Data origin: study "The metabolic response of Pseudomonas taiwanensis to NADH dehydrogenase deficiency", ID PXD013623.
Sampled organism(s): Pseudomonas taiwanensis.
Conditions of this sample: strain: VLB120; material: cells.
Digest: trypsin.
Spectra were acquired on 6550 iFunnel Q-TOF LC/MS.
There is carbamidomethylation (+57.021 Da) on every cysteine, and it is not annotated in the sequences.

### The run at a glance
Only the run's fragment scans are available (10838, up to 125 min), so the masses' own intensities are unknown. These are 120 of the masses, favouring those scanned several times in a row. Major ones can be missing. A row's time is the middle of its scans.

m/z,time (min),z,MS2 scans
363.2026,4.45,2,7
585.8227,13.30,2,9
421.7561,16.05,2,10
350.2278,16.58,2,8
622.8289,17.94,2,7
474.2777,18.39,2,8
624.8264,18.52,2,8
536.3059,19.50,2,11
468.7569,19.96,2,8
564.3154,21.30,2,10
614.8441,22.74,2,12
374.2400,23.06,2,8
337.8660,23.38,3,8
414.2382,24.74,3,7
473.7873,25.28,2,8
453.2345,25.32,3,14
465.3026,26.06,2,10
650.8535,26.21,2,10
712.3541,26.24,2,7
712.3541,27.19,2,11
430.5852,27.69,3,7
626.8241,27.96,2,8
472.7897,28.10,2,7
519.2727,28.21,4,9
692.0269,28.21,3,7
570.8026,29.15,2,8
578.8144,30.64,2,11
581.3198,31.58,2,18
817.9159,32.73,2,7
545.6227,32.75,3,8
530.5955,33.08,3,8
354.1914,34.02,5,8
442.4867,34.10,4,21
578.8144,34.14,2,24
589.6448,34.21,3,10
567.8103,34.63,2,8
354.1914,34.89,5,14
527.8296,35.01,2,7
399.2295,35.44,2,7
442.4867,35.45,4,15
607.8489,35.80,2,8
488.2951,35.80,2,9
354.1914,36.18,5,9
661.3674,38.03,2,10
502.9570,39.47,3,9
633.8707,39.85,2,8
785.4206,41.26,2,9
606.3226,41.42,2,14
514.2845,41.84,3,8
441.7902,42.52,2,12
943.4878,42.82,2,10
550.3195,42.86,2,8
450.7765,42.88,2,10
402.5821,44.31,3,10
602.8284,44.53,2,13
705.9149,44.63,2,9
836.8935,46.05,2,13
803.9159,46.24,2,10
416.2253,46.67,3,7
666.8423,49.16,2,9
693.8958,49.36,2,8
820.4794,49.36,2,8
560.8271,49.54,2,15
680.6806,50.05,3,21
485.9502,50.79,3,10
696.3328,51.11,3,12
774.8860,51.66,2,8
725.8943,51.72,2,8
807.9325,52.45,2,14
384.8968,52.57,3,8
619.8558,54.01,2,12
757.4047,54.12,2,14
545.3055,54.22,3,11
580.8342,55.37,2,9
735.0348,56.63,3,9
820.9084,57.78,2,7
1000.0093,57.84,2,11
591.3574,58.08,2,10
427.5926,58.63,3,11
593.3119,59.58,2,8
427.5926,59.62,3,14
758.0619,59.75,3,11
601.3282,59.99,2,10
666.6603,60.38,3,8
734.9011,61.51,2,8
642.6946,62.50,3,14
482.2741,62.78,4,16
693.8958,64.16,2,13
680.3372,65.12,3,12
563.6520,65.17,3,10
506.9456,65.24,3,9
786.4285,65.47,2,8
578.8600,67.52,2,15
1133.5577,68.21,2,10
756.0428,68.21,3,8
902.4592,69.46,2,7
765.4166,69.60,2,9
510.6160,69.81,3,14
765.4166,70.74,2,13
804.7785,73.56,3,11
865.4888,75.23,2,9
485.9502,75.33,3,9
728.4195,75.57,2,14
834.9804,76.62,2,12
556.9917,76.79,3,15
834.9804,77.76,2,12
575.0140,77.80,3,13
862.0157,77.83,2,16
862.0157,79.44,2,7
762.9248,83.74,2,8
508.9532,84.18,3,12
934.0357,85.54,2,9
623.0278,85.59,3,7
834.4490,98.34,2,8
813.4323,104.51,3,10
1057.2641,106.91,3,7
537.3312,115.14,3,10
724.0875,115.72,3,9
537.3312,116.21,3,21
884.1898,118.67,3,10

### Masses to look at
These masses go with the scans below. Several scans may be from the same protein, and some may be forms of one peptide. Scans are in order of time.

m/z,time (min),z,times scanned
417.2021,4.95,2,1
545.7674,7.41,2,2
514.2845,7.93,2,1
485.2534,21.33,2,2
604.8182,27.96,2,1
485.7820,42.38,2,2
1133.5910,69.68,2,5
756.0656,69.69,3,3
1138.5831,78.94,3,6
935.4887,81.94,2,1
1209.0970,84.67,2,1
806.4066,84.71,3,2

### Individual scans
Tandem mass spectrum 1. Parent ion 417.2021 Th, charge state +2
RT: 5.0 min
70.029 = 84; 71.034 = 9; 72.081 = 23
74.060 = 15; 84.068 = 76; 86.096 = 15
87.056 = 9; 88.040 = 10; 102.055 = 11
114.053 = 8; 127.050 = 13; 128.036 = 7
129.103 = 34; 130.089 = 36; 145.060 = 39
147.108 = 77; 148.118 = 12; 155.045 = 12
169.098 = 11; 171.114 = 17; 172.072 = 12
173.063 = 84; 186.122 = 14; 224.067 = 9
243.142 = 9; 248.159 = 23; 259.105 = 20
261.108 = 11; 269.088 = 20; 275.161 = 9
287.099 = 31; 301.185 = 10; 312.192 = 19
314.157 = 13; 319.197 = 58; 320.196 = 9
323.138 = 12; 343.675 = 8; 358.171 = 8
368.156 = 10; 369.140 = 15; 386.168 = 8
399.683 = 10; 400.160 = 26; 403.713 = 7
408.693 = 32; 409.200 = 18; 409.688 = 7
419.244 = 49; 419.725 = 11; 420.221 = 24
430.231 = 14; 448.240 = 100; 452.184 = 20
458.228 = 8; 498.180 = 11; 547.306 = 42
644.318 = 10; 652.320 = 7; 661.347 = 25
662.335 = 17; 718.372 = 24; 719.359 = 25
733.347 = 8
Possible peptides:
- NGN[+0.9840]VEATK	95%
- N[+0.9840]GNVEATK	5%
Localization is not certain.
Protein: Thioredoxin (trxA, A0ABR6V9C2)
Annotation, taking the likeliest candidate:
70.029 = 84 ?; 71.034 = 9 ?; 72.081 = 23 immonium V
74.060 = 15 immonium T; 84.068 = 76 ?; 86.096 = 15 ?
87.056 = 9 a1+; 88.040 = 10 ?; 102.055 = 11 immonium E
114.053 = 8 ?; 127.050 = 13 ?; 128.036 = 7 ?
129.103 = 34 y1-H2O+; 130.089 = 36 ?; 145.060 = 39 ?
147.108 = 77 ?; 148.118 = 12 ?; 155.045 = 12 b2-NH3+
169.098 = 11 ?; 171.114 = 17 ?; 172.072 = 12 b2+
173.063 = 84 ?; 186.122 = 14 ?; 224.067 = 9 ?
243.142 = 9 ?; 248.159 = 23 y2+; 259.105 = 20 a3+
261.108 = 11 ?; 269.088 = 20 b3-H2O+; 275.161 = 9 ?
287.099 = 31 b3+; 301.185 = 10 y3-H2O+; 312.192 = 19 ?
314.157 = 13 ?; 319.197 = 58 y3+; 320.196 = 9 ?
323.138 = 12 ?; 343.675 = 8 ?; 358.171 = 8 a4+
368.156 = 10 b4-H2O+; 369.140 = 15 b4-NH3+; 386.168 = 8 b4+
399.683 = 10 ?; 400.160 = 26 ?; 403.713 = 7 ?
408.693 = 32 p-NH3++; 409.200 = 18 ?; 409.688 = 7 ?
419.244 = 49 ?; 419.725 = 11 ?; 420.221 = 24 ?
430.231 = 14 y4-H2O+; 448.240 = 100 y4+; 452.184 = 20 ?
458.228 = 8 ?; 498.180 = 11 b5-NH3+; 547.306 = 42 y5+
644.318 = 10 y6-H2O+; 652.320 = 7 ?; 661.347 = 25 ?
662.335 = 17 y6+; 718.372 = 24 ?; 719.359 = 25 y7+
733.347 = 8 ?

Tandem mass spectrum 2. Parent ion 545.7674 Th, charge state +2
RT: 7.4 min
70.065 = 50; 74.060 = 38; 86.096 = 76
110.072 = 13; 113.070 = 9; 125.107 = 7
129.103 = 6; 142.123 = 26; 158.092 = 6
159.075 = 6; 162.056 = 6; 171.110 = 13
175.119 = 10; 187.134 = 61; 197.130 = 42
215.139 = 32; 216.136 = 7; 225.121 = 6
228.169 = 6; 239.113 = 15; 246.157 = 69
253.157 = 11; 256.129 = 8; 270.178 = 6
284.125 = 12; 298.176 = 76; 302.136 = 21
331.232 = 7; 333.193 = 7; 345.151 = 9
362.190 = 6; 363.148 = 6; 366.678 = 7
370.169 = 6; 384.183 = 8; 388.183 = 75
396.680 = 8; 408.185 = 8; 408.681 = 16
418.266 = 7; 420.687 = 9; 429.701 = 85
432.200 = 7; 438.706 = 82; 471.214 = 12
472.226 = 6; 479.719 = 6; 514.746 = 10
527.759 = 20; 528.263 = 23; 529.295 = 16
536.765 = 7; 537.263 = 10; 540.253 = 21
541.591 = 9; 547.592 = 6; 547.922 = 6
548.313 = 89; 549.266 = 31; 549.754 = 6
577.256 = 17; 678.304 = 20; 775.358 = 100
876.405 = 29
Possible peptides:
- LTTPTTDDAR	99%
Protein: Tryptophan synthase alpha chain (trpA, A0ABR6V6D4)
Annotation:
70.065 = 50 immonium P; 74.060 = 38 immonium T; 86.096 = 76 immonium L/I
110.072 = 13 ?; 113.070 = 9 ?; 125.107 = 7 ?
129.103 = 6 ?; 142.123 = 26 ?; 158.092 = 6 y1-NH3+
159.075 = 6 ?; 162.056 = 6 ?; 171.110 = 13 ?
175.119 = 10 y1+; 187.134 = 61 ?; 197.130 = 42 b2-H2O+
215.139 = 32 b2+; 216.136 = 7 ?; 225.121 = 6 ?
228.169 = 6 ?; 239.113 = 15 ?; 246.157 = 69 y2+
253.157 = 11 ?; 256.129 = 8 ?; 270.178 = 6 ?
284.125 = 12 ?; 298.176 = 76 b3-H2O+; 302.136 = 21 ?
331.232 = 7 ?; 333.193 = 7 ?; 345.151 = 9 ?
362.190 = 6 ?; 363.148 = 6 ?; 366.678 = 7 ?
370.169 = 6 ?; 384.183 = 8 ?; 388.183 = 75 y7++
396.680 = 8 ?; 408.185 = 8 ?; 408.681 = 16 ?
418.266 = 7 ?; 420.687 = 9 ?; 429.701 = 85 y8-H2O++
432.200 = 7 ?; 438.706 = 82 y8++; 471.214 = 12 ?
472.226 = 6 ?; 479.719 = 6 ?; 514.746 = 10 ?
527.759 = 20 ?; 528.263 = 23 ?; 529.295 = 16 ?
536.765 = 7 p-H2O++; 537.263 = 10 p-NH3++; 540.253 = 21 ?
541.591 = 9 ?; 547.592 = 6 ?; 547.922 = 6 ?
548.313 = 89 ?; 549.266 = 31 ?; 549.754 = 6 ?
577.256 = 17 y5+; 678.304 = 20 y6+; 775.358 = 100 y7+
876.405 = 29 y8+

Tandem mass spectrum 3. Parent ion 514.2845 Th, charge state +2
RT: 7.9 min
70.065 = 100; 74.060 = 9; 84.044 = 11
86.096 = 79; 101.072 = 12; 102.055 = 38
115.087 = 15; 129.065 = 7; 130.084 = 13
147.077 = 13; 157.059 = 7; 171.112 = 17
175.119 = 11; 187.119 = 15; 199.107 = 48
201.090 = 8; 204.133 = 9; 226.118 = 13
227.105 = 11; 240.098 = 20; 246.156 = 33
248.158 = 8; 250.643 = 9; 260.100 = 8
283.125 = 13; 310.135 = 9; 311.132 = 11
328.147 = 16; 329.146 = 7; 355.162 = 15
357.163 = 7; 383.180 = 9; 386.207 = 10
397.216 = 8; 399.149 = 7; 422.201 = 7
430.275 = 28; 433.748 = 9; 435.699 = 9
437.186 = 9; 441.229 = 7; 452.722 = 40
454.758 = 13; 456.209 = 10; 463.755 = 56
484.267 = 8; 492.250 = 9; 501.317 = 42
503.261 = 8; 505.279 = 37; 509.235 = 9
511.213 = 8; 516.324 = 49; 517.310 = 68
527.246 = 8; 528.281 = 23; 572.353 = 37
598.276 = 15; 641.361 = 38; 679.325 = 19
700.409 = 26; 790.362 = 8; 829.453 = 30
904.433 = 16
Possible peptides:
- TPEQAAAIAR	90%
Protein: Tryptophan synthase alpha chain (trpA, A0ABR6V6D4)
Annotation:
70.065 = 100 immonium P; 74.060 = 9 a1+; 84.044 = 11 immonium E-H2O
86.096 = 79 immonium L/I; 101.072 = 12 immonium Q; 102.055 = 38 immonium E
115.087 = 15 ?; 129.065 = 7 ?; 130.084 = 13 ?
147.077 = 13 ?; 157.059 = 7 ?; 171.112 = 17 a2+
175.119 = 11 y1+; 187.119 = 15 ?; 199.107 = 48 b2+
201.090 = 8 ?; 204.133 = 9 ?; 226.118 = 13 ?
227.105 = 11 int(PE); 240.098 = 20 ?; 246.156 = 33 y2+
248.158 = 8 ?; 250.643 = 9 ?; 260.100 = 8 ?
283.125 = 13 ?; 310.135 = 9 b3-H2O+; 311.132 = 11 ?
328.147 = 16 b3+; 329.146 = 7 int(EQA); 355.162 = 15 int(PEQ)
357.163 = 7 ?; 383.180 = 9 ?; 386.207 = 10 ?
397.216 = 8 ?; 399.149 = 7 ?; 422.201 = 7 ?
430.275 = 28 y4+; 433.748 = 9 ?; 435.699 = 9 ?
437.186 = 9 ?; 441.229 = 7 ?; 452.722 = 40 ?
454.758 = 13 y9-H2O++; 456.209 = 10 b4+; 463.755 = 56 y9++
484.267 = 8 ?; 492.250 = 9 ?; 501.317 = 42 y5+
503.261 = 8 ?; 505.279 = 37 p-H2O++; 509.235 = 9 b5-H2O+
511.213 = 8 ?; 516.324 = 49 ?; 517.310 = 68 ?
527.246 = 8 b5+; 528.281 = 23 ?; 572.353 = 37 y6+
598.276 = 15 b6+; 641.361 = 38 ?; 679.325 = 19 ?
700.409 = 26 y7+; 790.362 = 8 ?; 829.453 = 30 y8+
904.433 = 16 ?

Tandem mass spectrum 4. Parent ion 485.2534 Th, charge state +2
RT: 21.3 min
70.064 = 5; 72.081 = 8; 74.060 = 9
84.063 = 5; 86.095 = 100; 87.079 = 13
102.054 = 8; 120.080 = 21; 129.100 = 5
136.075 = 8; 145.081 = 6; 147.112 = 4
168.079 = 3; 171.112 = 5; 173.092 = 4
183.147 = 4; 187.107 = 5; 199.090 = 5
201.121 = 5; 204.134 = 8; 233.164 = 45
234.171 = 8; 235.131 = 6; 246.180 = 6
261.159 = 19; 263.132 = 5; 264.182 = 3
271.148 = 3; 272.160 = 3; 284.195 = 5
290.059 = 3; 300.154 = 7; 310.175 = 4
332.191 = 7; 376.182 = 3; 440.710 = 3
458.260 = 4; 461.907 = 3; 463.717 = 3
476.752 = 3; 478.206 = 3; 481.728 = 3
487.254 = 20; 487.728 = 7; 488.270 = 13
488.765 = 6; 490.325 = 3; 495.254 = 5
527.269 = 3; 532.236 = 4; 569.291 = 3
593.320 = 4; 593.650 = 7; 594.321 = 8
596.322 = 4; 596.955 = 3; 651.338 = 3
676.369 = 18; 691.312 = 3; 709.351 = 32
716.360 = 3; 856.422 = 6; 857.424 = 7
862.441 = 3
Possible peptides:
- LFDVYQGK	99%
Protein: Phenylalanine--tRNA ligase beta subunit (pheT, A0ABR6VD85)
Annotation:
70.064 = 5 ?; 72.081 = 8 immonium V; 74.060 = 9 ?
84.063 = 5 ?; 86.095 = 100 immonium L/I; 87.079 = 13 ?
102.054 = 8 ?; 120.080 = 21 immonium F; 129.100 = 5 y1-H2O+
136.075 = 8 immonium Y; 145.081 = 6 ?; 147.112 = 4 y1+
168.079 = 3 ?; 171.112 = 5 ?; 173.092 = 4 ?
183.147 = 4 ?; 187.107 = 5 y2-NH3+; 199.090 = 5 ?
201.121 = 5 ?; 204.134 = 8 y2+; 233.164 = 45 a2+
234.171 = 8 ?; 235.131 = 6 ?; 246.180 = 6 ?
261.159 = 19 b2+; 263.132 = 5 ?; 264.182 = 3 ?
271.148 = 3 ?; 272.160 = 3 ?; 284.195 = 5 ?
290.059 = 3 ?; 300.154 = 7 ?; 310.175 = 4 ?
332.191 = 7 y3+; 376.182 = 3 b3+; 440.710 = 3 ?
458.260 = 4 ?; 461.907 = 3 ?; 463.717 = 3 ?
476.752 = 3 ?; 478.206 = 3 ?; 481.728 = 3 ?
487.254 = 20 ?; 487.728 = 7 ?; 488.270 = 13 ?
488.765 = 6 ?; 490.325 = 3 ?; 495.254 = 5 y4+
527.269 = 3 ?; 532.236 = 4 ?; 569.291 = 3 ?
593.320 = 4 ?; 593.650 = 7 ?; 594.321 = 8 y5+
596.322 = 4 ?; 596.955 = 3 ?; 651.338 = 3 ?
676.369 = 18 ?; 691.312 = 3 ?; 709.351 = 32 y6+
716.360 = 3 ?; 856.422 = 6 y7+; 857.424 = 7 y7+ 13C
862.441 = 3 ?

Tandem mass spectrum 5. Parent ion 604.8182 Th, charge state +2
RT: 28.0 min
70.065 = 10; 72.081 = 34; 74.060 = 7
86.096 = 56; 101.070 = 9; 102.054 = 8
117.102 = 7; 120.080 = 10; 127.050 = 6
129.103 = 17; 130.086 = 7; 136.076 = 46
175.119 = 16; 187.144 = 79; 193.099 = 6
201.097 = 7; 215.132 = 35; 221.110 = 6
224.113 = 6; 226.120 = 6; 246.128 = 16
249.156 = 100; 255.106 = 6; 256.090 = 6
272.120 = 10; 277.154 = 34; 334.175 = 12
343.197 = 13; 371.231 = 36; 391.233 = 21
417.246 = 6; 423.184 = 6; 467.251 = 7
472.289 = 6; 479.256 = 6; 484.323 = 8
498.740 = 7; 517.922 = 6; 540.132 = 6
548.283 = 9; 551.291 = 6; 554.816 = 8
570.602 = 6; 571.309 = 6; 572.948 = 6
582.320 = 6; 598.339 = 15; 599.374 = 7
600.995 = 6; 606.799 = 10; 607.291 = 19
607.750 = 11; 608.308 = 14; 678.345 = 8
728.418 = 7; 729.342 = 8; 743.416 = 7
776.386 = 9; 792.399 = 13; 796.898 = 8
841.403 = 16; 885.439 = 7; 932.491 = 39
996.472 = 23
Possible peptides:
- LYGYNNLPVR	98%
Protein: Phenylalanine--tRNA ligase beta subunit (pheT, A0ABR6VD85)
Annotation:
70.065 = 10 immonium P; 72.081 = 34 immonium V; 74.060 = 7 ?
86.096 = 56 immonium L/I; 101.070 = 9 ?; 102.054 = 8 ?
117.102 = 7 ?; 120.080 = 10 ?; 127.050 = 6 ?
129.103 = 17 ?; 130.086 = 7 ?; 136.076 = 46 immonium Y
175.119 = 16 y1+; 187.144 = 79 ?; 193.099 = 6 ?
201.097 = 7 ?; 215.132 = 35 ?; 221.110 = 6 ?
224.113 = 6 ?; 226.120 = 6 ?; 246.128 = 16 ?
249.156 = 100 a2+; 255.106 = 6 ?; 256.090 = 6 ?
272.120 = 10 ?; 277.154 = 34 b2+; 334.175 = 12 b3+
343.197 = 13 ?; 371.231 = 36 ?; 391.233 = 21 ?
417.246 = 6 ?; 423.184 = 6 ?; 467.251 = 7 ?
472.289 = 6 ?; 479.256 = 6 ?; 484.323 = 8 y4+
498.740 = 7 ?; 517.922 = 6 ?; 540.132 = 6 ?
548.283 = 9 y9++; 551.291 = 6 ?; 554.816 = 8 ?
570.602 = 6 ?; 571.309 = 6 ?; 572.948 = 6 ?
582.320 = 6 ?; 598.339 = 15 ?; 599.374 = 7 ?
600.995 = 6 ?; 606.799 = 10 ?; 607.291 = 19 ?
607.750 = 11 ?; 608.308 = 14 ?; 678.345 = 8 ?
728.418 = 7 ?; 729.342 = 8 ?; 743.416 = 7 ?
776.386 = 9 ?; 792.399 = 13 ?; 796.898 = 8 ?
841.403 = 16 ?; 885.439 = 7 ?; 932.491 = 39 y8+
996.472 = 23 ?

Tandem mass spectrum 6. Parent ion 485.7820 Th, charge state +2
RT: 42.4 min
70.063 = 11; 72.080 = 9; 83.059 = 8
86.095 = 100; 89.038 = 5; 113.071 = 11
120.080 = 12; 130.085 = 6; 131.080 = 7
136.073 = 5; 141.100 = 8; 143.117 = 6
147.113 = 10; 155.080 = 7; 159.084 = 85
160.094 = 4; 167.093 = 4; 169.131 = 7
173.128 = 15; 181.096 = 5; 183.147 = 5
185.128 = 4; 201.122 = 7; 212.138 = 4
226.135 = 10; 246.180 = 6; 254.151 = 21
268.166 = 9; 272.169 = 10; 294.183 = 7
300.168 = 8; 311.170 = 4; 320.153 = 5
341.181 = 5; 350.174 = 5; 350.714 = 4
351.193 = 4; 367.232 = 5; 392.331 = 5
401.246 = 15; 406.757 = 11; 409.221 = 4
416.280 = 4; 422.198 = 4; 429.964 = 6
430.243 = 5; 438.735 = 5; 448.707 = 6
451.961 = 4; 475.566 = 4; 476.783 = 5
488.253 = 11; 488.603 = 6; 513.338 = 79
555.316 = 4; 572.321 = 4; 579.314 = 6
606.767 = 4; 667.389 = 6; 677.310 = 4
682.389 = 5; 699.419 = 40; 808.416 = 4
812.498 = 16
Possible peptides:
- ASLWPGLVK	90%
Protein: Phenylalanine--tRNA ligase beta subunit (pheT, A0ABR6VD85)
Annotation:
70.063 = 11 immonium P; 72.080 = 9 immonium V; 83.059 = 8 ?
86.095 = 100 immonium L/I; 89.038 = 5 ?; 113.071 = 11 ?
120.080 = 12 ?; 130.085 = 6 y1-NH3+; 131.080 = 7 a2+
136.073 = 5 ?; 141.100 = 8 ?; 143.117 = 6 ?
147.113 = 10 y1+; 155.080 = 7 int(PG); 159.084 = 85 ?
160.094 = 4 ?; 167.093 = 4 ?; 169.131 = 7 ?
173.128 = 15 int(SL-CO); 181.096 = 5 ?; 183.147 = 5 ?
185.128 = 4 ?; 201.122 = 7 int(SL); 212.138 = 4 ?
226.135 = 10 ?; 246.180 = 6 y2+; 254.151 = 21 b3-H2O+
268.166 = 9 int(PGL); 272.169 = 10 ?; 294.183 = 7 ?
300.168 = 8 int(LW); 311.170 = 4 ?; 320.153 = 5 ?
341.181 = 5 ?; 350.174 = 5 ?; 350.714 = 4 ?
351.193 = 4 ?; 367.232 = 5 int(PGLV); 392.331 = 5 ?
401.246 = 15 ?; 406.757 = 11 y7++; 409.221 = 4 ?
416.280 = 4 y4+; 422.198 = 4 ?; 429.964 = 6 ?
430.243 = 5 ?; 438.735 = 5 ?; 448.707 = 6 ?
451.961 = 4 ?; 475.566 = 4 ?; 476.783 = 5 p-H2O++
488.253 = 11 ?; 488.603 = 6 ?; 513.338 = 79 y5+
555.316 = 4 ?; 572.321 = 4 ?; 579.314 = 6 ?
606.767 = 4 ?; 667.389 = 6 ?; 677.310 = 4 ?
682.389 = 5 y6-NH3+; 699.419 = 40 y6+; 808.416 = 4 ?
812.498 = 16 y7+

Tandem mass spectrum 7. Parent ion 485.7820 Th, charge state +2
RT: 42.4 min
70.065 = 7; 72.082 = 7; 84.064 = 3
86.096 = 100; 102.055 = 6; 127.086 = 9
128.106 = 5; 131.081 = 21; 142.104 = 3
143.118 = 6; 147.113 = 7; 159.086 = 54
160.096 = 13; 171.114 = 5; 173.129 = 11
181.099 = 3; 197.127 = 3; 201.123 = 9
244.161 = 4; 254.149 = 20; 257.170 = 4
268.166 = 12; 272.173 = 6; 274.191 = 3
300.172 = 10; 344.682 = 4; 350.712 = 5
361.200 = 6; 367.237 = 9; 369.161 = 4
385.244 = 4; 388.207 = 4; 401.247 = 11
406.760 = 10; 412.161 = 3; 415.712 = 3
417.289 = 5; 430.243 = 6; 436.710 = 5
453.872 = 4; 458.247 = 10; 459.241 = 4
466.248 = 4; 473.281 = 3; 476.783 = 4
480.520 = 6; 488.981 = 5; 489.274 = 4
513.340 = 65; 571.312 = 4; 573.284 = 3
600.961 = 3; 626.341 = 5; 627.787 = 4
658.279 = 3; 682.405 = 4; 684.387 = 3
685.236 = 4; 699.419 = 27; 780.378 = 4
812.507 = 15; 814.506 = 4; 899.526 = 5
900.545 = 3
The same precursor as scan 6 and at about the same time. Shared peaks include scan 6's y1+, y5+, y6+, y7+ and y7++.
Possible peptides:
- ASLWPGLVK	85%
- another sequence or form	15%
Protein: Phenylalanine--tRNA ligase beta subunit (pheT, A0ABR6VD85)
Annotation:
70.065 = 7 immonium P; 72.082 = 7 immonium V; 84.064 = 3 ?
86.096 = 100 immonium L/I; 102.055 = 6 ?; 127.086 = 9 ?
128.106 = 5 ?; 131.081 = 21 a2+; 142.104 = 3 ?
143.118 = 6 int(GL-CO); 147.113 = 7 y1+; 159.086 = 54 ?
160.096 = 13 ?; 171.114 = 5 int(GL); 173.129 = 11 int(SL-CO)
181.099 = 3 ?; 197.127 = 3 ?; 201.123 = 9 int(SL)
244.161 = 4 a3+; 254.149 = 20 b3-H2O+; 257.170 = 4 y5++
268.166 = 12 int(PGL); 272.173 = 6 ?; 274.191 = 3 ?
300.172 = 10 int(LW); 344.682 = 4 ?; 350.712 = 5 ?
361.200 = 6 ?; 367.237 = 9 int(PGLV); 369.161 = 4 ?
385.244 = 4 ?; 388.207 = 4 ?; 401.247 = 11 ?
406.760 = 10 y7++; 412.161 = 3 ?; 415.712 = 3 ?
417.289 = 5 ?; 430.243 = 6 a4+; 436.710 = 5 ?
453.872 = 4 ?; 458.247 = 10 b4+; 459.241 = 4 ?
466.248 = 4 ?; 473.281 = 3 ?; 476.783 = 4 p-H2O++
480.520 = 6 ?; 488.981 = 5 ?; 489.274 = 4 ?
513.340 = 65 y5+; 571.312 = 4 ?; 573.284 = 3 ?
600.961 = 3 ?; 626.341 = 5 ?; 627.787 = 4 ?
658.279 = 3 ?; 682.405 = 4 y6-NH3+; 684.387 = 3 ?
685.236 = 4 ?; 699.419 = 27 y6+; 780.378 = 4 ?
812.507 = 15 y7+; 814.506 = 4 ?; 899.526 = 5 y8+
900.545 = 3 ?

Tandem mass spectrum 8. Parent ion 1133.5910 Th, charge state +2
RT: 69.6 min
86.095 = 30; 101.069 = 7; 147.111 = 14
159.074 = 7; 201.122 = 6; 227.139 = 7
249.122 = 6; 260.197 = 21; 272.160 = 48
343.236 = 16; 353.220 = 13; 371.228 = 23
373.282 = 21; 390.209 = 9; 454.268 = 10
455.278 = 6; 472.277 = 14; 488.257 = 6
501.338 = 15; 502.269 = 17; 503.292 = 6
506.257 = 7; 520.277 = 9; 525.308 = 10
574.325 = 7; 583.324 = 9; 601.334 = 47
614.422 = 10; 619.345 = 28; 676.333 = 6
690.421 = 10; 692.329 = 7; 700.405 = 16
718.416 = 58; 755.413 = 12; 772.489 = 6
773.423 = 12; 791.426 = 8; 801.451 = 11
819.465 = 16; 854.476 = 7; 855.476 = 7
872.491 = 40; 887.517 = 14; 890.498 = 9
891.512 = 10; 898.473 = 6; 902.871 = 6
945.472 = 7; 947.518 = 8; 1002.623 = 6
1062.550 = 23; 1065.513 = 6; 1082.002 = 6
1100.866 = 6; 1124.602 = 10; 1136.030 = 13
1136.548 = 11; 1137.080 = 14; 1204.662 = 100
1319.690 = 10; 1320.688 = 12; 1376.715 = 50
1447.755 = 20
Possible peptides:
- SALVTFVTAGDPGYDASLQILK	99%
Protein: Tryptophan synthase alpha chain (trpA, A0ABR6V6D4)
Annotation:
86.095 = 30 immonium L/I; 101.069 = 7 ?; 147.111 = 14 y1+
159.074 = 7 b2+; 201.122 = 6 int(VT); 227.139 = 7 ?
249.122 = 6 int(TF); 260.197 = 21 y2+; 272.160 = 48 b3+
343.236 = 16 a4+; 353.220 = 13 b4-H2O+; 371.228 = 23 b4+
373.282 = 21 y3+; 390.209 = 9 ?; 454.268 = 10 b5-H2O+
455.278 = 6 ?; 472.277 = 14 b5+; 488.257 = 6 ?
501.338 = 15 y4+; 502.269 = 17 ?; 503.292 = 6 ?
506.257 = 7 ?; 520.277 = 9 ?; 525.308 = 10 ?
574.325 = 7 ?; 583.324 = 9 ?; 601.334 = 47 b6-H2O+
614.422 = 10 y5+; 619.345 = 28 b6+; 676.333 = 6 ?
690.421 = 10 a7+; 692.329 = 7 ?; 700.405 = 16 b7-H2O+
718.416 = 58 b7+; 755.413 = 12 ?; 772.489 = 6 y7+
773.423 = 12 ?; 791.426 = 8 ?; 801.451 = 11 b8-H2O+
819.465 = 16 b8+; 854.476 = 7 ?; 855.476 = 7 ?
872.491 = 40 b9-H2O+; 887.517 = 14 y8+; 890.498 = 9 b9+
891.512 = 10 ?; 898.473 = 6 ?; 902.871 = 6 ?
945.472 = 7 ?; 947.518 = 8 b10+; 1002.623 = 6 ?
1062.550 = 23 b11+; 1065.513 = 6 ?; 1082.002 = 6 ?
1100.866 = 6 ?; 1124.602 = 10 p-H2O++; 1136.030 = 13 ?
1136.548 = 11 ?; 1137.080 = 14 ?; 1204.662 = 100 y11+
1319.690 = 10 y12+; 1320.688 = 12 y12+ 13C; 1376.715 = 50 y13+
1447.755 = 20 y14+

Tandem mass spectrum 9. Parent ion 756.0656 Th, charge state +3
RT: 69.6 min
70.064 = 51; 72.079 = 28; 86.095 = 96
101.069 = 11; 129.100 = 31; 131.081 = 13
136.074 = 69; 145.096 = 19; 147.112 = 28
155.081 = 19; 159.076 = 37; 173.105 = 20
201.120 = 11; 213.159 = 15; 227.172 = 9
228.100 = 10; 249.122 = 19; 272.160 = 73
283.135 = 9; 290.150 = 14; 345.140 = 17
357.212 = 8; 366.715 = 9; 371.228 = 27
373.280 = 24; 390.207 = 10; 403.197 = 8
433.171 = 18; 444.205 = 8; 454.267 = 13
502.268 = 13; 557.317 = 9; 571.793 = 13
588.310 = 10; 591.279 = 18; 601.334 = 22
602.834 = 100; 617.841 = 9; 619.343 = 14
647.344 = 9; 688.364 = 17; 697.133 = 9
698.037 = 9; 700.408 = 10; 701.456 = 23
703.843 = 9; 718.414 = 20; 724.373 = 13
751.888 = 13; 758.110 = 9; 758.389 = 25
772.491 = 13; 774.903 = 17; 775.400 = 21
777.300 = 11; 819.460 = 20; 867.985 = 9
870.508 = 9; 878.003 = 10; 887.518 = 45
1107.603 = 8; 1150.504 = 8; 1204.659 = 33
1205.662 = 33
Same neutral mass as scan 8, in a different charge state and at about the same time. Recurring here: that scan's b6+, b7+, b8+, y1+, y3+, y7+, y8+ and y11+.
Possible peptides:
- SALVTFVTAGDPGYDASLQILK	99%
Protein: Tryptophan synthase alpha chain (trpA, A0ABR6V6D4)
Annotation:
70.064 = 51 immonium P; 72.079 = 28 immonium V; 86.095 = 96 immonium L/I
101.069 = 11 ?; 129.100 = 31 ?; 131.081 = 13 a2+
136.074 = 69 immonium Y; 145.096 = 19 ?; 147.112 = 28 y1+
155.081 = 19 int(PG); 159.076 = 37 b2+; 173.105 = 20 ?
201.120 = 11 ?; 213.159 = 15 int(LV); 227.172 = 9 ?
228.100 = 10 ?; 249.122 = 19 int(TF); 272.160 = 73 b3+
283.135 = 9 ?; 290.150 = 14 ?; 345.140 = 17 int(TAGD)
357.212 = 8 ?; 366.715 = 9 ?; 371.228 = 27 b4+
373.280 = 24 y3+; 390.207 = 10 ?; 403.197 = 8 ?
433.171 = 18 int(DPGY); 444.205 = 8 ?; 454.267 = 13 b5-H2O+
502.268 = 13 ?; 557.317 = 9 ?; 571.793 = 13 ?
588.310 = 10 ?; 591.279 = 18 ?; 601.334 = 22 b6-H2O+
602.834 = 100 y11++; 617.841 = 9 ?; 619.343 = 14 b6+
647.344 = 9 ?; 688.364 = 17 ?; 697.133 = 9 ?
698.037 = 9 ?; 700.408 = 10 b7-H2O+; 701.456 = 23 y6+
703.843 = 9 ?; 718.414 = 20 b7+; 724.373 = 13 y14++
751.888 = 13 ?; 758.110 = 9 ?; 758.389 = 25 ?
772.491 = 13 y7+; 774.903 = 17 y15++; 775.400 = 21 y15++ 13C
777.300 = 11 ?; 819.460 = 20 b8+; 867.985 = 9 ?
870.508 = 9 ?; 878.003 = 10 ?; 887.518 = 45 y8+
1107.603 = 8 y10+; 1150.504 = 8 ?; 1204.659 = 33 y11+
1205.662 = 33 y11+ 13C

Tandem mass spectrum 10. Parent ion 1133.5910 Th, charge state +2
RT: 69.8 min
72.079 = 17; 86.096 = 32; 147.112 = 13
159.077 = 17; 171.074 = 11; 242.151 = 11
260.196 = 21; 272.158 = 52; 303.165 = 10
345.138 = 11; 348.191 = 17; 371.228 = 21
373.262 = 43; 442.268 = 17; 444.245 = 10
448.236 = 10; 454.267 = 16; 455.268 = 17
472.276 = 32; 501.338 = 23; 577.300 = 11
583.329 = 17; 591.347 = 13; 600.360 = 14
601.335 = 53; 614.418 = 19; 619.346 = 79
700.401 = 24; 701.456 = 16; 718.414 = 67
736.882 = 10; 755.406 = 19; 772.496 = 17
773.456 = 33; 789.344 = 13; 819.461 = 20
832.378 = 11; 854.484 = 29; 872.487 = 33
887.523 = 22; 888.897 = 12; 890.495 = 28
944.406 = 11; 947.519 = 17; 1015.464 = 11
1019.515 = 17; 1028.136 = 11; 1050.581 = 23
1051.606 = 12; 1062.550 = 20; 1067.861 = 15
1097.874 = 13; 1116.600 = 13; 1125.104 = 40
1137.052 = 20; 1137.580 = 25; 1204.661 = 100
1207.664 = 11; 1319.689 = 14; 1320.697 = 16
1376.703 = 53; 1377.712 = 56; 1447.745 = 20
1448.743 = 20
Same precursor as scan 8 and at about the same time. Shared peaks include that scan's y4+, y5+, y7+, y8+, y11+, y12+, y13+ and y14+.
Possible peptides:
- SALVTFVTAGDPGYDASLQILK	99%
Protein: Tryptophan synthase alpha chain (trpA, A0ABR6V6D4)
Annotation:
72.079 = 17 immonium V; 86.096 = 32 immonium L/I; 147.112 = 13 y1+
159.077 = 17 b2+; 171.074 = 11 ?; 242.151 = 11 int(LQ)
260.196 = 21 y2+; 272.158 = 52 b3+; 303.165 = 10 ?
345.138 = 11 int(TAGD); 348.191 = 17 int(VTF); 371.228 = 21 b4+
373.262 = 43 ?; 442.268 = 17 int(SLQI); 444.245 = 10 ?
448.236 = 10 ?; 454.267 = 16 b5-H2O+; 455.268 = 17 ?
472.276 = 32 b5+; 501.338 = 23 y4+; 577.300 = 11 ?
583.329 = 17 ?; 591.347 = 13 a6+; 600.360 = 14 ?
601.335 = 53 b6-H2O+; 614.418 = 19 y5+; 619.346 = 79 b6+
700.401 = 24 b7-H2O+; 701.456 = 16 y6+; 718.414 = 67 b7+
736.882 = 10 ?; 755.406 = 19 ?; 772.496 = 17 y7+
773.456 = 33 ?; 789.344 = 13 ?; 819.461 = 20 b8+
832.378 = 11 ?; 854.484 = 29 ?; 872.487 = 33 b9-H2O+
887.523 = 22 y8+; 888.897 = 12 ?; 890.495 = 28 b9+
944.406 = 11 ?; 947.519 = 17 b10+; 1015.464 = 11 ?
1019.515 = 17 ?; 1028.136 = 11 ?; 1050.581 = 23 y9+
1051.606 = 12 ?; 1062.550 = 20 b11+; 1067.861 = 15 ?
1097.874 = 13 ?; 1116.600 = 13 ?; 1125.104 = 40 p-NH3++
1137.052 = 20 ?; 1137.580 = 25 ?; 1204.661 = 100 y11+
1207.664 = 11 ?; 1319.689 = 14 y12+; 1320.697 = 16 y12+ 13C
1376.703 = 53 y13+; 1377.712 = 56 y13+ 13C; 1447.745 = 20 y14+
1448.743 = 20 y14+ 13C

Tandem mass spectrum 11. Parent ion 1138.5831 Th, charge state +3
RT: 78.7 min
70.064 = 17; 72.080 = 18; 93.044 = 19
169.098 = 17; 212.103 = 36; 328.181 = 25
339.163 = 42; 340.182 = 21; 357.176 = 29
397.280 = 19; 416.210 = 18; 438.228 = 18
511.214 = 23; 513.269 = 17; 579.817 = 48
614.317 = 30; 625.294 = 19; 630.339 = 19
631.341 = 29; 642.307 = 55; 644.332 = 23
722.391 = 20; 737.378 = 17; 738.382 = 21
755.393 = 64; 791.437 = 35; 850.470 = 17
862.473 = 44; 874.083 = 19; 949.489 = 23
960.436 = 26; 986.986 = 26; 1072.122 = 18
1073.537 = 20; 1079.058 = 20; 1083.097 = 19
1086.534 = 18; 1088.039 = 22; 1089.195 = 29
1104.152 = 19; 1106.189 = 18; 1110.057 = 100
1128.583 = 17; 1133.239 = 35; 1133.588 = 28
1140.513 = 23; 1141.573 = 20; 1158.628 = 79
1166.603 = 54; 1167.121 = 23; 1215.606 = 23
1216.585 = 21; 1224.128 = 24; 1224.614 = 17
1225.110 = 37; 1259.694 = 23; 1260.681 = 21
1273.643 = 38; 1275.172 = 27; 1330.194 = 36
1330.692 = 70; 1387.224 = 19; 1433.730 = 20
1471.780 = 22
Possible peptides:
- EAGVDGLIIVDLPPEHDAELATPAQAAGIDFIR	90%
Protein: Tryptophan synthase alpha chain (trpA, A0ABR6V6D4)
Annotation:
70.064 = 17 immonium P; 72.080 = 18 immonium V; 93.044 = 19 ?
169.098 = 17 int(PA); 212.103 = 36 ?; 328.181 = 25 ?
339.163 = 42 b4-H2O+; 340.182 = 21 ?; 357.176 = 29 b4+
397.280 = 19 int(GLII); 416.210 = 18 ?; 438.228 = 18 ?
511.214 = 23 b6-H2O+; 513.269 = 17 ?; 579.817 = 48 y11++
614.317 = 30 a7+; 625.294 = 19 ?; 630.339 = 19 y12++
631.341 = 29 ?; 642.307 = 55 b7+; 644.332 = 23 ?
722.391 = 20 y14++; 737.378 = 17 b8-H2O+; 738.382 = 21 ?
755.393 = 64 b8+; 791.437 = 35 y7+; 850.470 = 17 b9-H2O+
862.473 = 44 y8+; 874.083 = 19 ?; 949.489 = 23 ?
960.436 = 26 ?; 986.986 = 26 ?; 1072.122 = 18 ?
1073.537 = 20 ?; 1079.058 = 20 ?; 1083.097 = 19 ?
1086.534 = 18 ?; 1088.039 = 22 ?; 1089.195 = 29 ?
1104.152 = 19 ?; 1106.189 = 18 ?; 1110.057 = 100 y21++
1128.583 = 17 b22++; 1133.239 = 35 ?; 1133.588 = 28 ?
1140.513 = 23 ?; 1141.573 = 20 ?; 1158.628 = 79 y11+
1166.603 = 54 y22++; 1167.121 = 23 ?; 1215.606 = 23 y23-NH3++
1216.585 = 21 ?; 1224.128 = 24 y23++; 1224.614 = 17 ?
1225.110 = 37 ?; 1259.694 = 23 y12+; 1260.681 = 21 ?
1273.643 = 38 y24++; 1275.172 = 27 ?; 1330.194 = 36 y25++
1330.692 = 70 y13+; 1387.224 = 19 ?; 1433.730 = 20 ?
1471.780 = 22 y28++

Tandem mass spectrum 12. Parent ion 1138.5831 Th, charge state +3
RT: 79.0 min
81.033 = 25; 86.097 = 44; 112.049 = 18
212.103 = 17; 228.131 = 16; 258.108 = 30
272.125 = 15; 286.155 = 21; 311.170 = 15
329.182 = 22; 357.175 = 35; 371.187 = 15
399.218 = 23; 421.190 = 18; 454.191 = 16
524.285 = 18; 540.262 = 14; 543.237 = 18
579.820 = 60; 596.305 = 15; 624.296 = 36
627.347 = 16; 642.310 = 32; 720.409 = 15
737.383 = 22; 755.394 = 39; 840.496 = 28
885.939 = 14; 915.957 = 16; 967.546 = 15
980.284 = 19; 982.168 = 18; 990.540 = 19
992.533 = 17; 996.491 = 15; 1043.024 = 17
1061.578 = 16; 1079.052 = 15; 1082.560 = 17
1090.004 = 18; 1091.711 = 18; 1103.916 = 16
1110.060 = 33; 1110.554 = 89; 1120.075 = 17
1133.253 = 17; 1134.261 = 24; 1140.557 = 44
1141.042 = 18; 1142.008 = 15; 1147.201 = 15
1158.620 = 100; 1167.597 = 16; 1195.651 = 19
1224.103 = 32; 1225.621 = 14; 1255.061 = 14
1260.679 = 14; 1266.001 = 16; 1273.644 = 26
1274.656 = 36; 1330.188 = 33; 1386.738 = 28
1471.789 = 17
Same precursor as scan 11 and at about the same time. Recurring here: scan 11's b8+, y11+, y11++, y21++, y23++, y24++, y25++ and y28++.
Possible peptides:
- EAGVDGLIIVDLPPEHDAELATPAQAAGIDFIR	90%
Protein: Tryptophan synthase alpha chain (trpA, A0ABR6V6D4)
Annotation:
81.033 = 25 ?; 86.097 = 44 immonium L/I; 112.049 = 18 ?
212.103 = 17 ?; 228.131 = 16 ?; 258.108 = 30 b3+
272.125 = 15 int(GVD); 286.155 = 21 ?; 311.170 = 15 ?
329.182 = 22 a4+; 357.175 = 35 b4+; 371.187 = 15 ?
399.218 = 23 ?; 421.190 = 18 ?; 454.191 = 16 b5-H2O+
524.285 = 18 ?; 540.262 = 14 ?; 543.237 = 18 ?
579.820 = 60 y11++; 596.305 = 15 ?; 624.296 = 36 b7-H2O+
627.347 = 16 ?; 642.310 = 32 b7+; 720.409 = 15 y6+
737.383 = 22 b8-H2O+; 755.394 = 39 b8+; 840.496 = 28 ?
885.939 = 14 b17++; 915.957 = 16 ?; 967.546 = 15 b10+
980.284 = 19 ?; 982.168 = 18 ?; 990.540 = 19 y9+
992.533 = 17 ?; 996.491 = 15 ?; 1043.024 = 17 ?
1061.578 = 16 y10+; 1079.052 = 15 ?; 1082.560 = 17 b11+
1090.004 = 18 ?; 1091.711 = 18 ?; 1103.916 = 16 ?
1110.060 = 33 y21++; 1110.554 = 89 ?; 1120.075 = 17 ?
1133.253 = 17 ?; 1134.261 = 24 ?; 1140.557 = 44 ?
1141.042 = 18 ?; 1142.008 = 15 ?; 1147.201 = 15 ?
1158.620 = 100 y11+; 1167.597 = 16 ?; 1195.651 = 19 b12+
1224.103 = 32 y23++; 1225.621 = 14 ?; 1255.061 = 14 ?
1260.679 = 14 ?; 1266.001 = 16 ?; 1273.644 = 26 y24++
1274.656 = 36 ?; 1330.188 = 33 y25++; 1386.738 = 28 y26++
1471.789 = 17 y28++

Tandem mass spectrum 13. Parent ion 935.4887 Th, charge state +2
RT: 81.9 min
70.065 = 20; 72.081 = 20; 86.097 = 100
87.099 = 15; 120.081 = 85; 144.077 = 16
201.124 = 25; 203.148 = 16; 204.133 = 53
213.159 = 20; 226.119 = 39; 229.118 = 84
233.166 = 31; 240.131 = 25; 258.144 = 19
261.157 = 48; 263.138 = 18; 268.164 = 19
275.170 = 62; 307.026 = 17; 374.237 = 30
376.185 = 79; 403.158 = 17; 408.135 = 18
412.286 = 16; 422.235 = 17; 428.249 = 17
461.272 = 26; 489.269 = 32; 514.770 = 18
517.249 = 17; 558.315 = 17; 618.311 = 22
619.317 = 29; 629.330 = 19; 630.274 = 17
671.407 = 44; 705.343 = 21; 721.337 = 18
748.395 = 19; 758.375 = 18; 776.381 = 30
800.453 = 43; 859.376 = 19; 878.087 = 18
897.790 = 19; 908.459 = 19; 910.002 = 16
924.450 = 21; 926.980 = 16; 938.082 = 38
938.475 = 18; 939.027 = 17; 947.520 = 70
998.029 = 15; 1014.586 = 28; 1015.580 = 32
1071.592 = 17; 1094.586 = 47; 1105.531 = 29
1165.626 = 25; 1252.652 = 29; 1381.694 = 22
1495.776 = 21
Possible peptides:
- DLFLESAFFEPISVAGK	90%
Protein: Phenylalanine--tRNA ligase beta subunit (pheT, A0ABR6VD85)
Annotation:
70.065 = 20 immonium P; 72.081 = 20 immonium V; 86.097 = 100 immonium L/I
87.099 = 15 immonium L/I 13C; 120.081 = 85 immonium F; 144.077 = 16 ?
201.124 = 25 a2+; 203.148 = 16 ?; 204.133 = 53 y2+
213.159 = 20 ?; 226.119 = 39 ?; 229.118 = 84 b2+
233.166 = 31 int(LF-CO); 240.131 = 25 ?; 258.144 = 19 y3-NH3+
261.157 = 48 int(LF); 263.138 = 18 ?; 268.164 = 19 ?
275.170 = 62 y3+; 307.026 = 17 ?; 374.237 = 30 y4+
376.185 = 79 b3+; 403.158 = 17 ?; 408.135 = 18 ?
412.286 = 16 ?; 422.235 = 17 ?; 428.249 = 17 ?
461.272 = 26 y5+; 489.269 = 32 b4+; 514.770 = 18 ?
517.249 = 17 ?; 558.315 = 17 ?; 618.311 = 22 b5+
619.317 = 29 ?; 629.330 = 19 ?; 630.274 = 17 ?
671.407 = 44 y7+; 705.343 = 21 b6+; 721.337 = 18 ?
748.395 = 19 ?; 758.375 = 18 b7-H2O+; 776.381 = 30 b7+
800.453 = 43 y8+; 859.376 = 19 ?; 878.087 = 18 ?
897.790 = 19 ?; 908.459 = 19 ?; 910.002 = 16 ?
924.450 = 21 ?; 926.980 = 16 ?; 938.082 = 38 ?
938.475 = 18 ?; 939.027 = 17 ?; 947.520 = 70 y9+
998.029 = 15 ?; 1014.586 = 28 ?; 1015.580 = 32 ?
1071.592 = 17 ?; 1094.586 = 47 y10+; 1105.531 = 29 ?
1165.626 = 25 y11+; 1252.652 = 29 y12+; 1381.694 = 22 y13+
1495.776 = 21 ?

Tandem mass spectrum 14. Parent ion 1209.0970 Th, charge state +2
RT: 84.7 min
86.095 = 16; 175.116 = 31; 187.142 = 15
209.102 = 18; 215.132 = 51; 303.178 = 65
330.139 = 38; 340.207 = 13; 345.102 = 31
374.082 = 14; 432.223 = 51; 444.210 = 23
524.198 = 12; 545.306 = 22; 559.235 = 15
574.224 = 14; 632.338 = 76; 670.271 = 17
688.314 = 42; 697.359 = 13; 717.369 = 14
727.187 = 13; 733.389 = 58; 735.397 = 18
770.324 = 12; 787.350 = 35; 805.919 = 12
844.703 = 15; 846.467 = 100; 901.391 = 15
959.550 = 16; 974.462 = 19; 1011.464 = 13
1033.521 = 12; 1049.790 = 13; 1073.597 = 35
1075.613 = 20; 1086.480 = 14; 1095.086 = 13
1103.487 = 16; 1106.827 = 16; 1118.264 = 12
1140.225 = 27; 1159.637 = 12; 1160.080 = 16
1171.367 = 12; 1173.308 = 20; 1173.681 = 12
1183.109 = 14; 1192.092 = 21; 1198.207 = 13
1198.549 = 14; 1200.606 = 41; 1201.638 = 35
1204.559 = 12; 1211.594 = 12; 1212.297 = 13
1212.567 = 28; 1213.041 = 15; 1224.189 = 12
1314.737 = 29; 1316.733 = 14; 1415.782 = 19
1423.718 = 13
Possible peptides:
- TLNDDEVNTTLQNILTSLEQR	99%
Protein: Phenylalanine--tRNA ligase beta subunit (pheT, A0ABR6VD85)
Annotation:
86.095 = 16 immonium L/I; 175.116 = 31 y1+; 187.142 = 15 a2+
209.102 = 18 ?; 215.132 = 51 ?; 303.178 = 65 y2+
330.139 = 38 ?; 340.207 = 13 ?; 345.102 = 31 int(NDD)
374.082 = 14 ?; 432.223 = 51 y3+; 444.210 = 23 b4+
524.198 = 12 ?; 545.306 = 22 y4+; 559.235 = 15 b5+
574.224 = 14 ?; 632.338 = 76 y5+; 670.271 = 17 b6-H2O+
688.314 = 42 ?; 697.359 = 13 ?; 717.369 = 14 ?
727.187 = 13 ?; 733.389 = 58 y6+; 735.397 = 18 ?
770.324 = 12 b7-NH3+; 787.350 = 35 b7+; 805.919 = 12 ?
844.703 = 15 ?; 846.467 = 100 y7+; 901.391 = 15 b8+
959.550 = 16 y8+; 974.462 = 19 ?; 1011.464 = 13 ?
1033.521 = 12 ?; 1049.790 = 13 ?; 1073.597 = 35 y9+
1075.613 = 20 ?; 1086.480 = 14 ?; 1095.086 = 13 ?
1103.487 = 16 b10+; 1106.827 = 16 ?; 1118.264 = 12 ?
1140.225 = 27 ?; 1159.637 = 12 ?; 1160.080 = 16 ?
1171.367 = 12 ?; 1173.308 = 20 ?; 1173.681 = 12 ?
1183.109 = 14 ?; 1192.092 = 21 ?; 1198.207 = 13 ?
1198.549 = 14 b11-H2O+; 1200.606 = 41 p-NH3++; 1201.638 = 35 y10+
1204.559 = 12 ?; 1211.594 = 12 ?; 1212.297 = 13 ?
1212.567 = 28 ?; 1213.041 = 15 ?; 1224.189 = 12 ?
1314.737 = 29 y11+; 1316.733 = 14 ?; 1415.782 = 19 y12+
1423.718 = 13 ?

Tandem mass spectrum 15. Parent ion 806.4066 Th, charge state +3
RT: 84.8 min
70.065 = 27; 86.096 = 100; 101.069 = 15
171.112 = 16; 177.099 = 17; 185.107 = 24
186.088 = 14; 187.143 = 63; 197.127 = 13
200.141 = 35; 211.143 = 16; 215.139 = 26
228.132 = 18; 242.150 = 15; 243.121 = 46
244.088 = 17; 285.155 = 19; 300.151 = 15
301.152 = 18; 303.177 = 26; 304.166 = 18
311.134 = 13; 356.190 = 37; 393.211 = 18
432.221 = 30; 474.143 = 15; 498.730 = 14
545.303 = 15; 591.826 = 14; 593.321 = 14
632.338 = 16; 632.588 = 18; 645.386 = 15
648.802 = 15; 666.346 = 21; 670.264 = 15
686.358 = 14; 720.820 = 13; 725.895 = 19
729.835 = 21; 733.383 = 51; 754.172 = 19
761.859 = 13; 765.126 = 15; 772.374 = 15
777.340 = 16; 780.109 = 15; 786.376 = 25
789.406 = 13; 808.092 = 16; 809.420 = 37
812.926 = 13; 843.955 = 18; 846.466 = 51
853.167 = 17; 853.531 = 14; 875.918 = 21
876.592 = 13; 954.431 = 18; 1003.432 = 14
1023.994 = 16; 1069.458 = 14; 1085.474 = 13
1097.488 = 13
The same neutral mass as scan 14, in a different charge state and at about the same time. Recurring here: scan 14's y2+, y3+, y4+, y5+, y6+ and y7+.
Possible peptides:
- TLNDDEVNTTLQNILTSLEQR	90%
Protein: Phenylalanine--tRNA ligase beta subunit (pheT, A0ABR6VD85)
Annotation:
70.065 = 27 ?; 86.096 = 100 immonium L/I; 101.069 = 15 immonium Q
171.112 = 16 ?; 177.099 = 17 ?; 185.107 = 24 ?
186.088 = 14 ?; 187.143 = 63 a2+; 197.127 = 13 b2-H2O+
200.141 = 35 ?; 211.143 = 16 ?; 215.139 = 26 b2+
228.132 = 18 ?; 242.150 = 15 ?; 243.121 = 46 ?
244.088 = 17 ?; 285.155 = 19 ?; 300.151 = 15 ?
301.152 = 18 ?; 303.177 = 26 y2+; 304.166 = 18 ?
311.134 = 13 ?; 356.190 = 37 int(LQN); 393.211 = 18 ?
432.221 = 30 y3+; 474.143 = 15 int(NDDE); 498.730 = 14 ?
545.303 = 15 y4+; 591.826 = 14 ?; 593.321 = 14 ?
632.338 = 16 y5+; 632.588 = 18 ?; 645.386 = 15 ?
648.802 = 15 ?; 666.346 = 21 ?; 670.264 = 15 b6-H2O+
686.358 = 14 ?; 720.820 = 13 ?; 725.895 = 19 ?
729.835 = 21 ?; 733.383 = 51 y6+; 754.172 = 19 ?
761.859 = 13 ?; 765.126 = 15 ?; 772.374 = 15 ?
777.340 = 16 ?; 780.109 = 15 ?; 786.376 = 25 ?
789.406 = 13 ?; 808.092 = 16 ?; 809.420 = 37 ?
812.926 = 13 ?; 843.955 = 18 ?; 846.466 = 51 y7+
853.167 = 17 ?; 853.531 = 14 ?; 875.918 = 21 ?
876.592 = 13 ?; 954.431 = 18 ?; 1003.432 = 14 ?
1023.994 = 16 ?; 1069.458 = 14 ?; 1085.474 = 13 b10-H2O+
1097.488 = 13 ?

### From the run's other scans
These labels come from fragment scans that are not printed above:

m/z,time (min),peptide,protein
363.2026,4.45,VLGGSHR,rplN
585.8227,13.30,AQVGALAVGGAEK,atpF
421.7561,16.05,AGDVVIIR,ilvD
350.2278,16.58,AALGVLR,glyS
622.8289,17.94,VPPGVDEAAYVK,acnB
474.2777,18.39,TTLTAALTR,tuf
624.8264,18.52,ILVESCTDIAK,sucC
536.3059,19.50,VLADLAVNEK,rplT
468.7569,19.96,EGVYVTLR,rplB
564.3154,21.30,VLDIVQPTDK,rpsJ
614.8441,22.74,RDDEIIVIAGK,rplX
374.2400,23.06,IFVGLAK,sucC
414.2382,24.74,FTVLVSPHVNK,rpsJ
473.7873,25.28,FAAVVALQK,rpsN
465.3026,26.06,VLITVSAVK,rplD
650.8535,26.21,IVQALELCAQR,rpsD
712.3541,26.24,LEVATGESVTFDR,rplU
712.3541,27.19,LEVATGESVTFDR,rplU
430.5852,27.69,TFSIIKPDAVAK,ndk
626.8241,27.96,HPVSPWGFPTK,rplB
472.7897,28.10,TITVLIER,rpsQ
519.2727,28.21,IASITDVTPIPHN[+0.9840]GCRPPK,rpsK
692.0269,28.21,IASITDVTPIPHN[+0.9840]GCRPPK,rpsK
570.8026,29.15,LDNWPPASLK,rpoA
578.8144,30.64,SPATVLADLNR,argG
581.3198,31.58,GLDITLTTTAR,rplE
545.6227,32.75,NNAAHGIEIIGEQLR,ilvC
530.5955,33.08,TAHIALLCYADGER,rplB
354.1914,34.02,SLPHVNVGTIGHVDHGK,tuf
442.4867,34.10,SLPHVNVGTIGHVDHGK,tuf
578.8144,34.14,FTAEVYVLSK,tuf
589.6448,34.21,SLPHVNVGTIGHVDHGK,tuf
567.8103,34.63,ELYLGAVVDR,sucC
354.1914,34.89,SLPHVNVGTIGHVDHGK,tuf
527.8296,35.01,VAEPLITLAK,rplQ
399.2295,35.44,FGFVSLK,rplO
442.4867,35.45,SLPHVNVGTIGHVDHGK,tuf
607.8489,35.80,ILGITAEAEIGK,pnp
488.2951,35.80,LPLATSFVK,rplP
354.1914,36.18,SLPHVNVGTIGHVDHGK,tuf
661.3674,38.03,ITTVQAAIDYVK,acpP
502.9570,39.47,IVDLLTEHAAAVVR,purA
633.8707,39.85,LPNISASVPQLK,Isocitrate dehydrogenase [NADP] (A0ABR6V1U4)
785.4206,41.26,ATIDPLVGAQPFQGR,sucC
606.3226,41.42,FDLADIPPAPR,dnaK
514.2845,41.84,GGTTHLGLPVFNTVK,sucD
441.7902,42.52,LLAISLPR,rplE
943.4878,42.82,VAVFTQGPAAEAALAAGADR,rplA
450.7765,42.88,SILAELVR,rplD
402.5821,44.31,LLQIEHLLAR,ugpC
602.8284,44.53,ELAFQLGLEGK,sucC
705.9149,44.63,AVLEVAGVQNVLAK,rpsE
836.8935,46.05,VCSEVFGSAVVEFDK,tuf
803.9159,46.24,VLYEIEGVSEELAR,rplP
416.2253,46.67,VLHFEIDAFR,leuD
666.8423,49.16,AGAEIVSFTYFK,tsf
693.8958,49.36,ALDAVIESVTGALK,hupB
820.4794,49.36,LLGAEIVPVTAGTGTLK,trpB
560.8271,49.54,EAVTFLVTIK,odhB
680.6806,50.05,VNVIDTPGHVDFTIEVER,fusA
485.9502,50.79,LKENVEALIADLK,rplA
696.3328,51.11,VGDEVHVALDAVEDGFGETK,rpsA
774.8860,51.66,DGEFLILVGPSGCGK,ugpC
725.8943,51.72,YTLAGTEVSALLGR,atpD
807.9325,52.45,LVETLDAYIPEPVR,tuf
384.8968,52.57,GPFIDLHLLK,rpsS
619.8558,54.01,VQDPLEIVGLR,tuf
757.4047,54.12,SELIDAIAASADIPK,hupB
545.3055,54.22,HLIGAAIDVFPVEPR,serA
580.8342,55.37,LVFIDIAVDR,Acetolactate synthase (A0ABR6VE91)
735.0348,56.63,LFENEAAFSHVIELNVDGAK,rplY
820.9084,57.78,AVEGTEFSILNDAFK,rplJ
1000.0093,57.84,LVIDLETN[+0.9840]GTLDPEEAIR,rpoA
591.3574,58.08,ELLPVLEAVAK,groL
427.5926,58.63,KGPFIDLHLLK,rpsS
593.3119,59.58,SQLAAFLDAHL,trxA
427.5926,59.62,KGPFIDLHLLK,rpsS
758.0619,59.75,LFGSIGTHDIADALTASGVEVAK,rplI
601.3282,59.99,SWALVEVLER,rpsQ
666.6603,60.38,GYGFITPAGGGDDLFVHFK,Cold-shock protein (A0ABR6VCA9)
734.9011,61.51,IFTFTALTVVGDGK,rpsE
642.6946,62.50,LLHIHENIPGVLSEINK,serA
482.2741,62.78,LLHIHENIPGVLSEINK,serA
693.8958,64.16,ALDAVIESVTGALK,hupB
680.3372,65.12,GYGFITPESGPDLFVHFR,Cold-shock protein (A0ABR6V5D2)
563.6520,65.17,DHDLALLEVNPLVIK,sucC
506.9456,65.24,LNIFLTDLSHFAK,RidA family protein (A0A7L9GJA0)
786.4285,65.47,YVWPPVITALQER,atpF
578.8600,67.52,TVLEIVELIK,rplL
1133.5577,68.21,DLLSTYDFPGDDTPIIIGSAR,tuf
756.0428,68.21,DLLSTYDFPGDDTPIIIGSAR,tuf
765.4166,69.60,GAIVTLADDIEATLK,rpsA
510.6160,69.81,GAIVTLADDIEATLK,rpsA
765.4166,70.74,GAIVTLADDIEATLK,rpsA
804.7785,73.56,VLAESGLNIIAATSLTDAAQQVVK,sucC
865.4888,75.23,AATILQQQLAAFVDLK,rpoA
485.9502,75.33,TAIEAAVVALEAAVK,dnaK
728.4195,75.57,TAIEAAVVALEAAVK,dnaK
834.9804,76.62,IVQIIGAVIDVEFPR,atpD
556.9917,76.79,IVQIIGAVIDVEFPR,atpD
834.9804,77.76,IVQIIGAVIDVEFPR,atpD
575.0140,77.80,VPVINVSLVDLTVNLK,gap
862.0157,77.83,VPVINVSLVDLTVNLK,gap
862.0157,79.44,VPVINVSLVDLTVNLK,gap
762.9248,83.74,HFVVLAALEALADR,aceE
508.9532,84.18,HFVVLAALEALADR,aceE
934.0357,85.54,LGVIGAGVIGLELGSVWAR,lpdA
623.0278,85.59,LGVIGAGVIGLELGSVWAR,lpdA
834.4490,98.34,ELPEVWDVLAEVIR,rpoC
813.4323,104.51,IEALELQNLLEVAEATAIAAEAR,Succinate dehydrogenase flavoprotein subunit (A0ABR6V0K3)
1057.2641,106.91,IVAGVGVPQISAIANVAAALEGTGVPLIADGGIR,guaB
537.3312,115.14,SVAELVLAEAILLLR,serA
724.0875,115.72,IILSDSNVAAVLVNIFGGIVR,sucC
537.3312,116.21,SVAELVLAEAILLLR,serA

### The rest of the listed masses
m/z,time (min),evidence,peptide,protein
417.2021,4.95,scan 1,NGN[+0.9840]VEATK (site uncertain),trxA
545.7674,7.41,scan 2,LTTPTTDDAR,trpA
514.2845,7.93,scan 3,TPEQAAAIAR,trpA
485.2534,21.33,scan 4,LFDVYQGK,pheT
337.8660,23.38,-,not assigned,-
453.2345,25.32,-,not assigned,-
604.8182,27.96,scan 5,LYGYNNLPVR,pheT
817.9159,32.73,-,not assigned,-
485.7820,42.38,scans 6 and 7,ASLWPGLVK,pheT
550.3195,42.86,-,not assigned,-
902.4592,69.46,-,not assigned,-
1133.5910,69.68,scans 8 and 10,SALVTFVTAGDPGYDASLQILK,trpA
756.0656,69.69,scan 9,SALVTFVTAGDPGYDASLQILK,trpA
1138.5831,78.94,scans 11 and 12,EAGVDGLIIVDLPPEHDAELATPAQAAGIDFIR,trpA
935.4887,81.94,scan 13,DLFLESAFFEPISVAGK,pheT
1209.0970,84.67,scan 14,TLNDDEVNTTLQNILTSLEQR,pheT
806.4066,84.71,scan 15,TLNDDEVNTTLQNILTSLEQR,pheT
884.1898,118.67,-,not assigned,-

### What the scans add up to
- Scans 2, 3, 8, 9, 10, 11 and 12: 4 peptides of Tryptophan synthase alpha chain (trpA, A0ABR6V6D4). These scans cover residues 17-38, 120-162 and 216-225 of its 269 residues.
- Scans 4, 5, 6, 7, 13, 14 and 15: 5 peptides of Phenylalanine--tRNA ligase beta subunit (pheT, A0ABR6VD85). These scans cover residues 330-346, 469-478, 547-555, 738-745 and 766-786 of its 793 residues.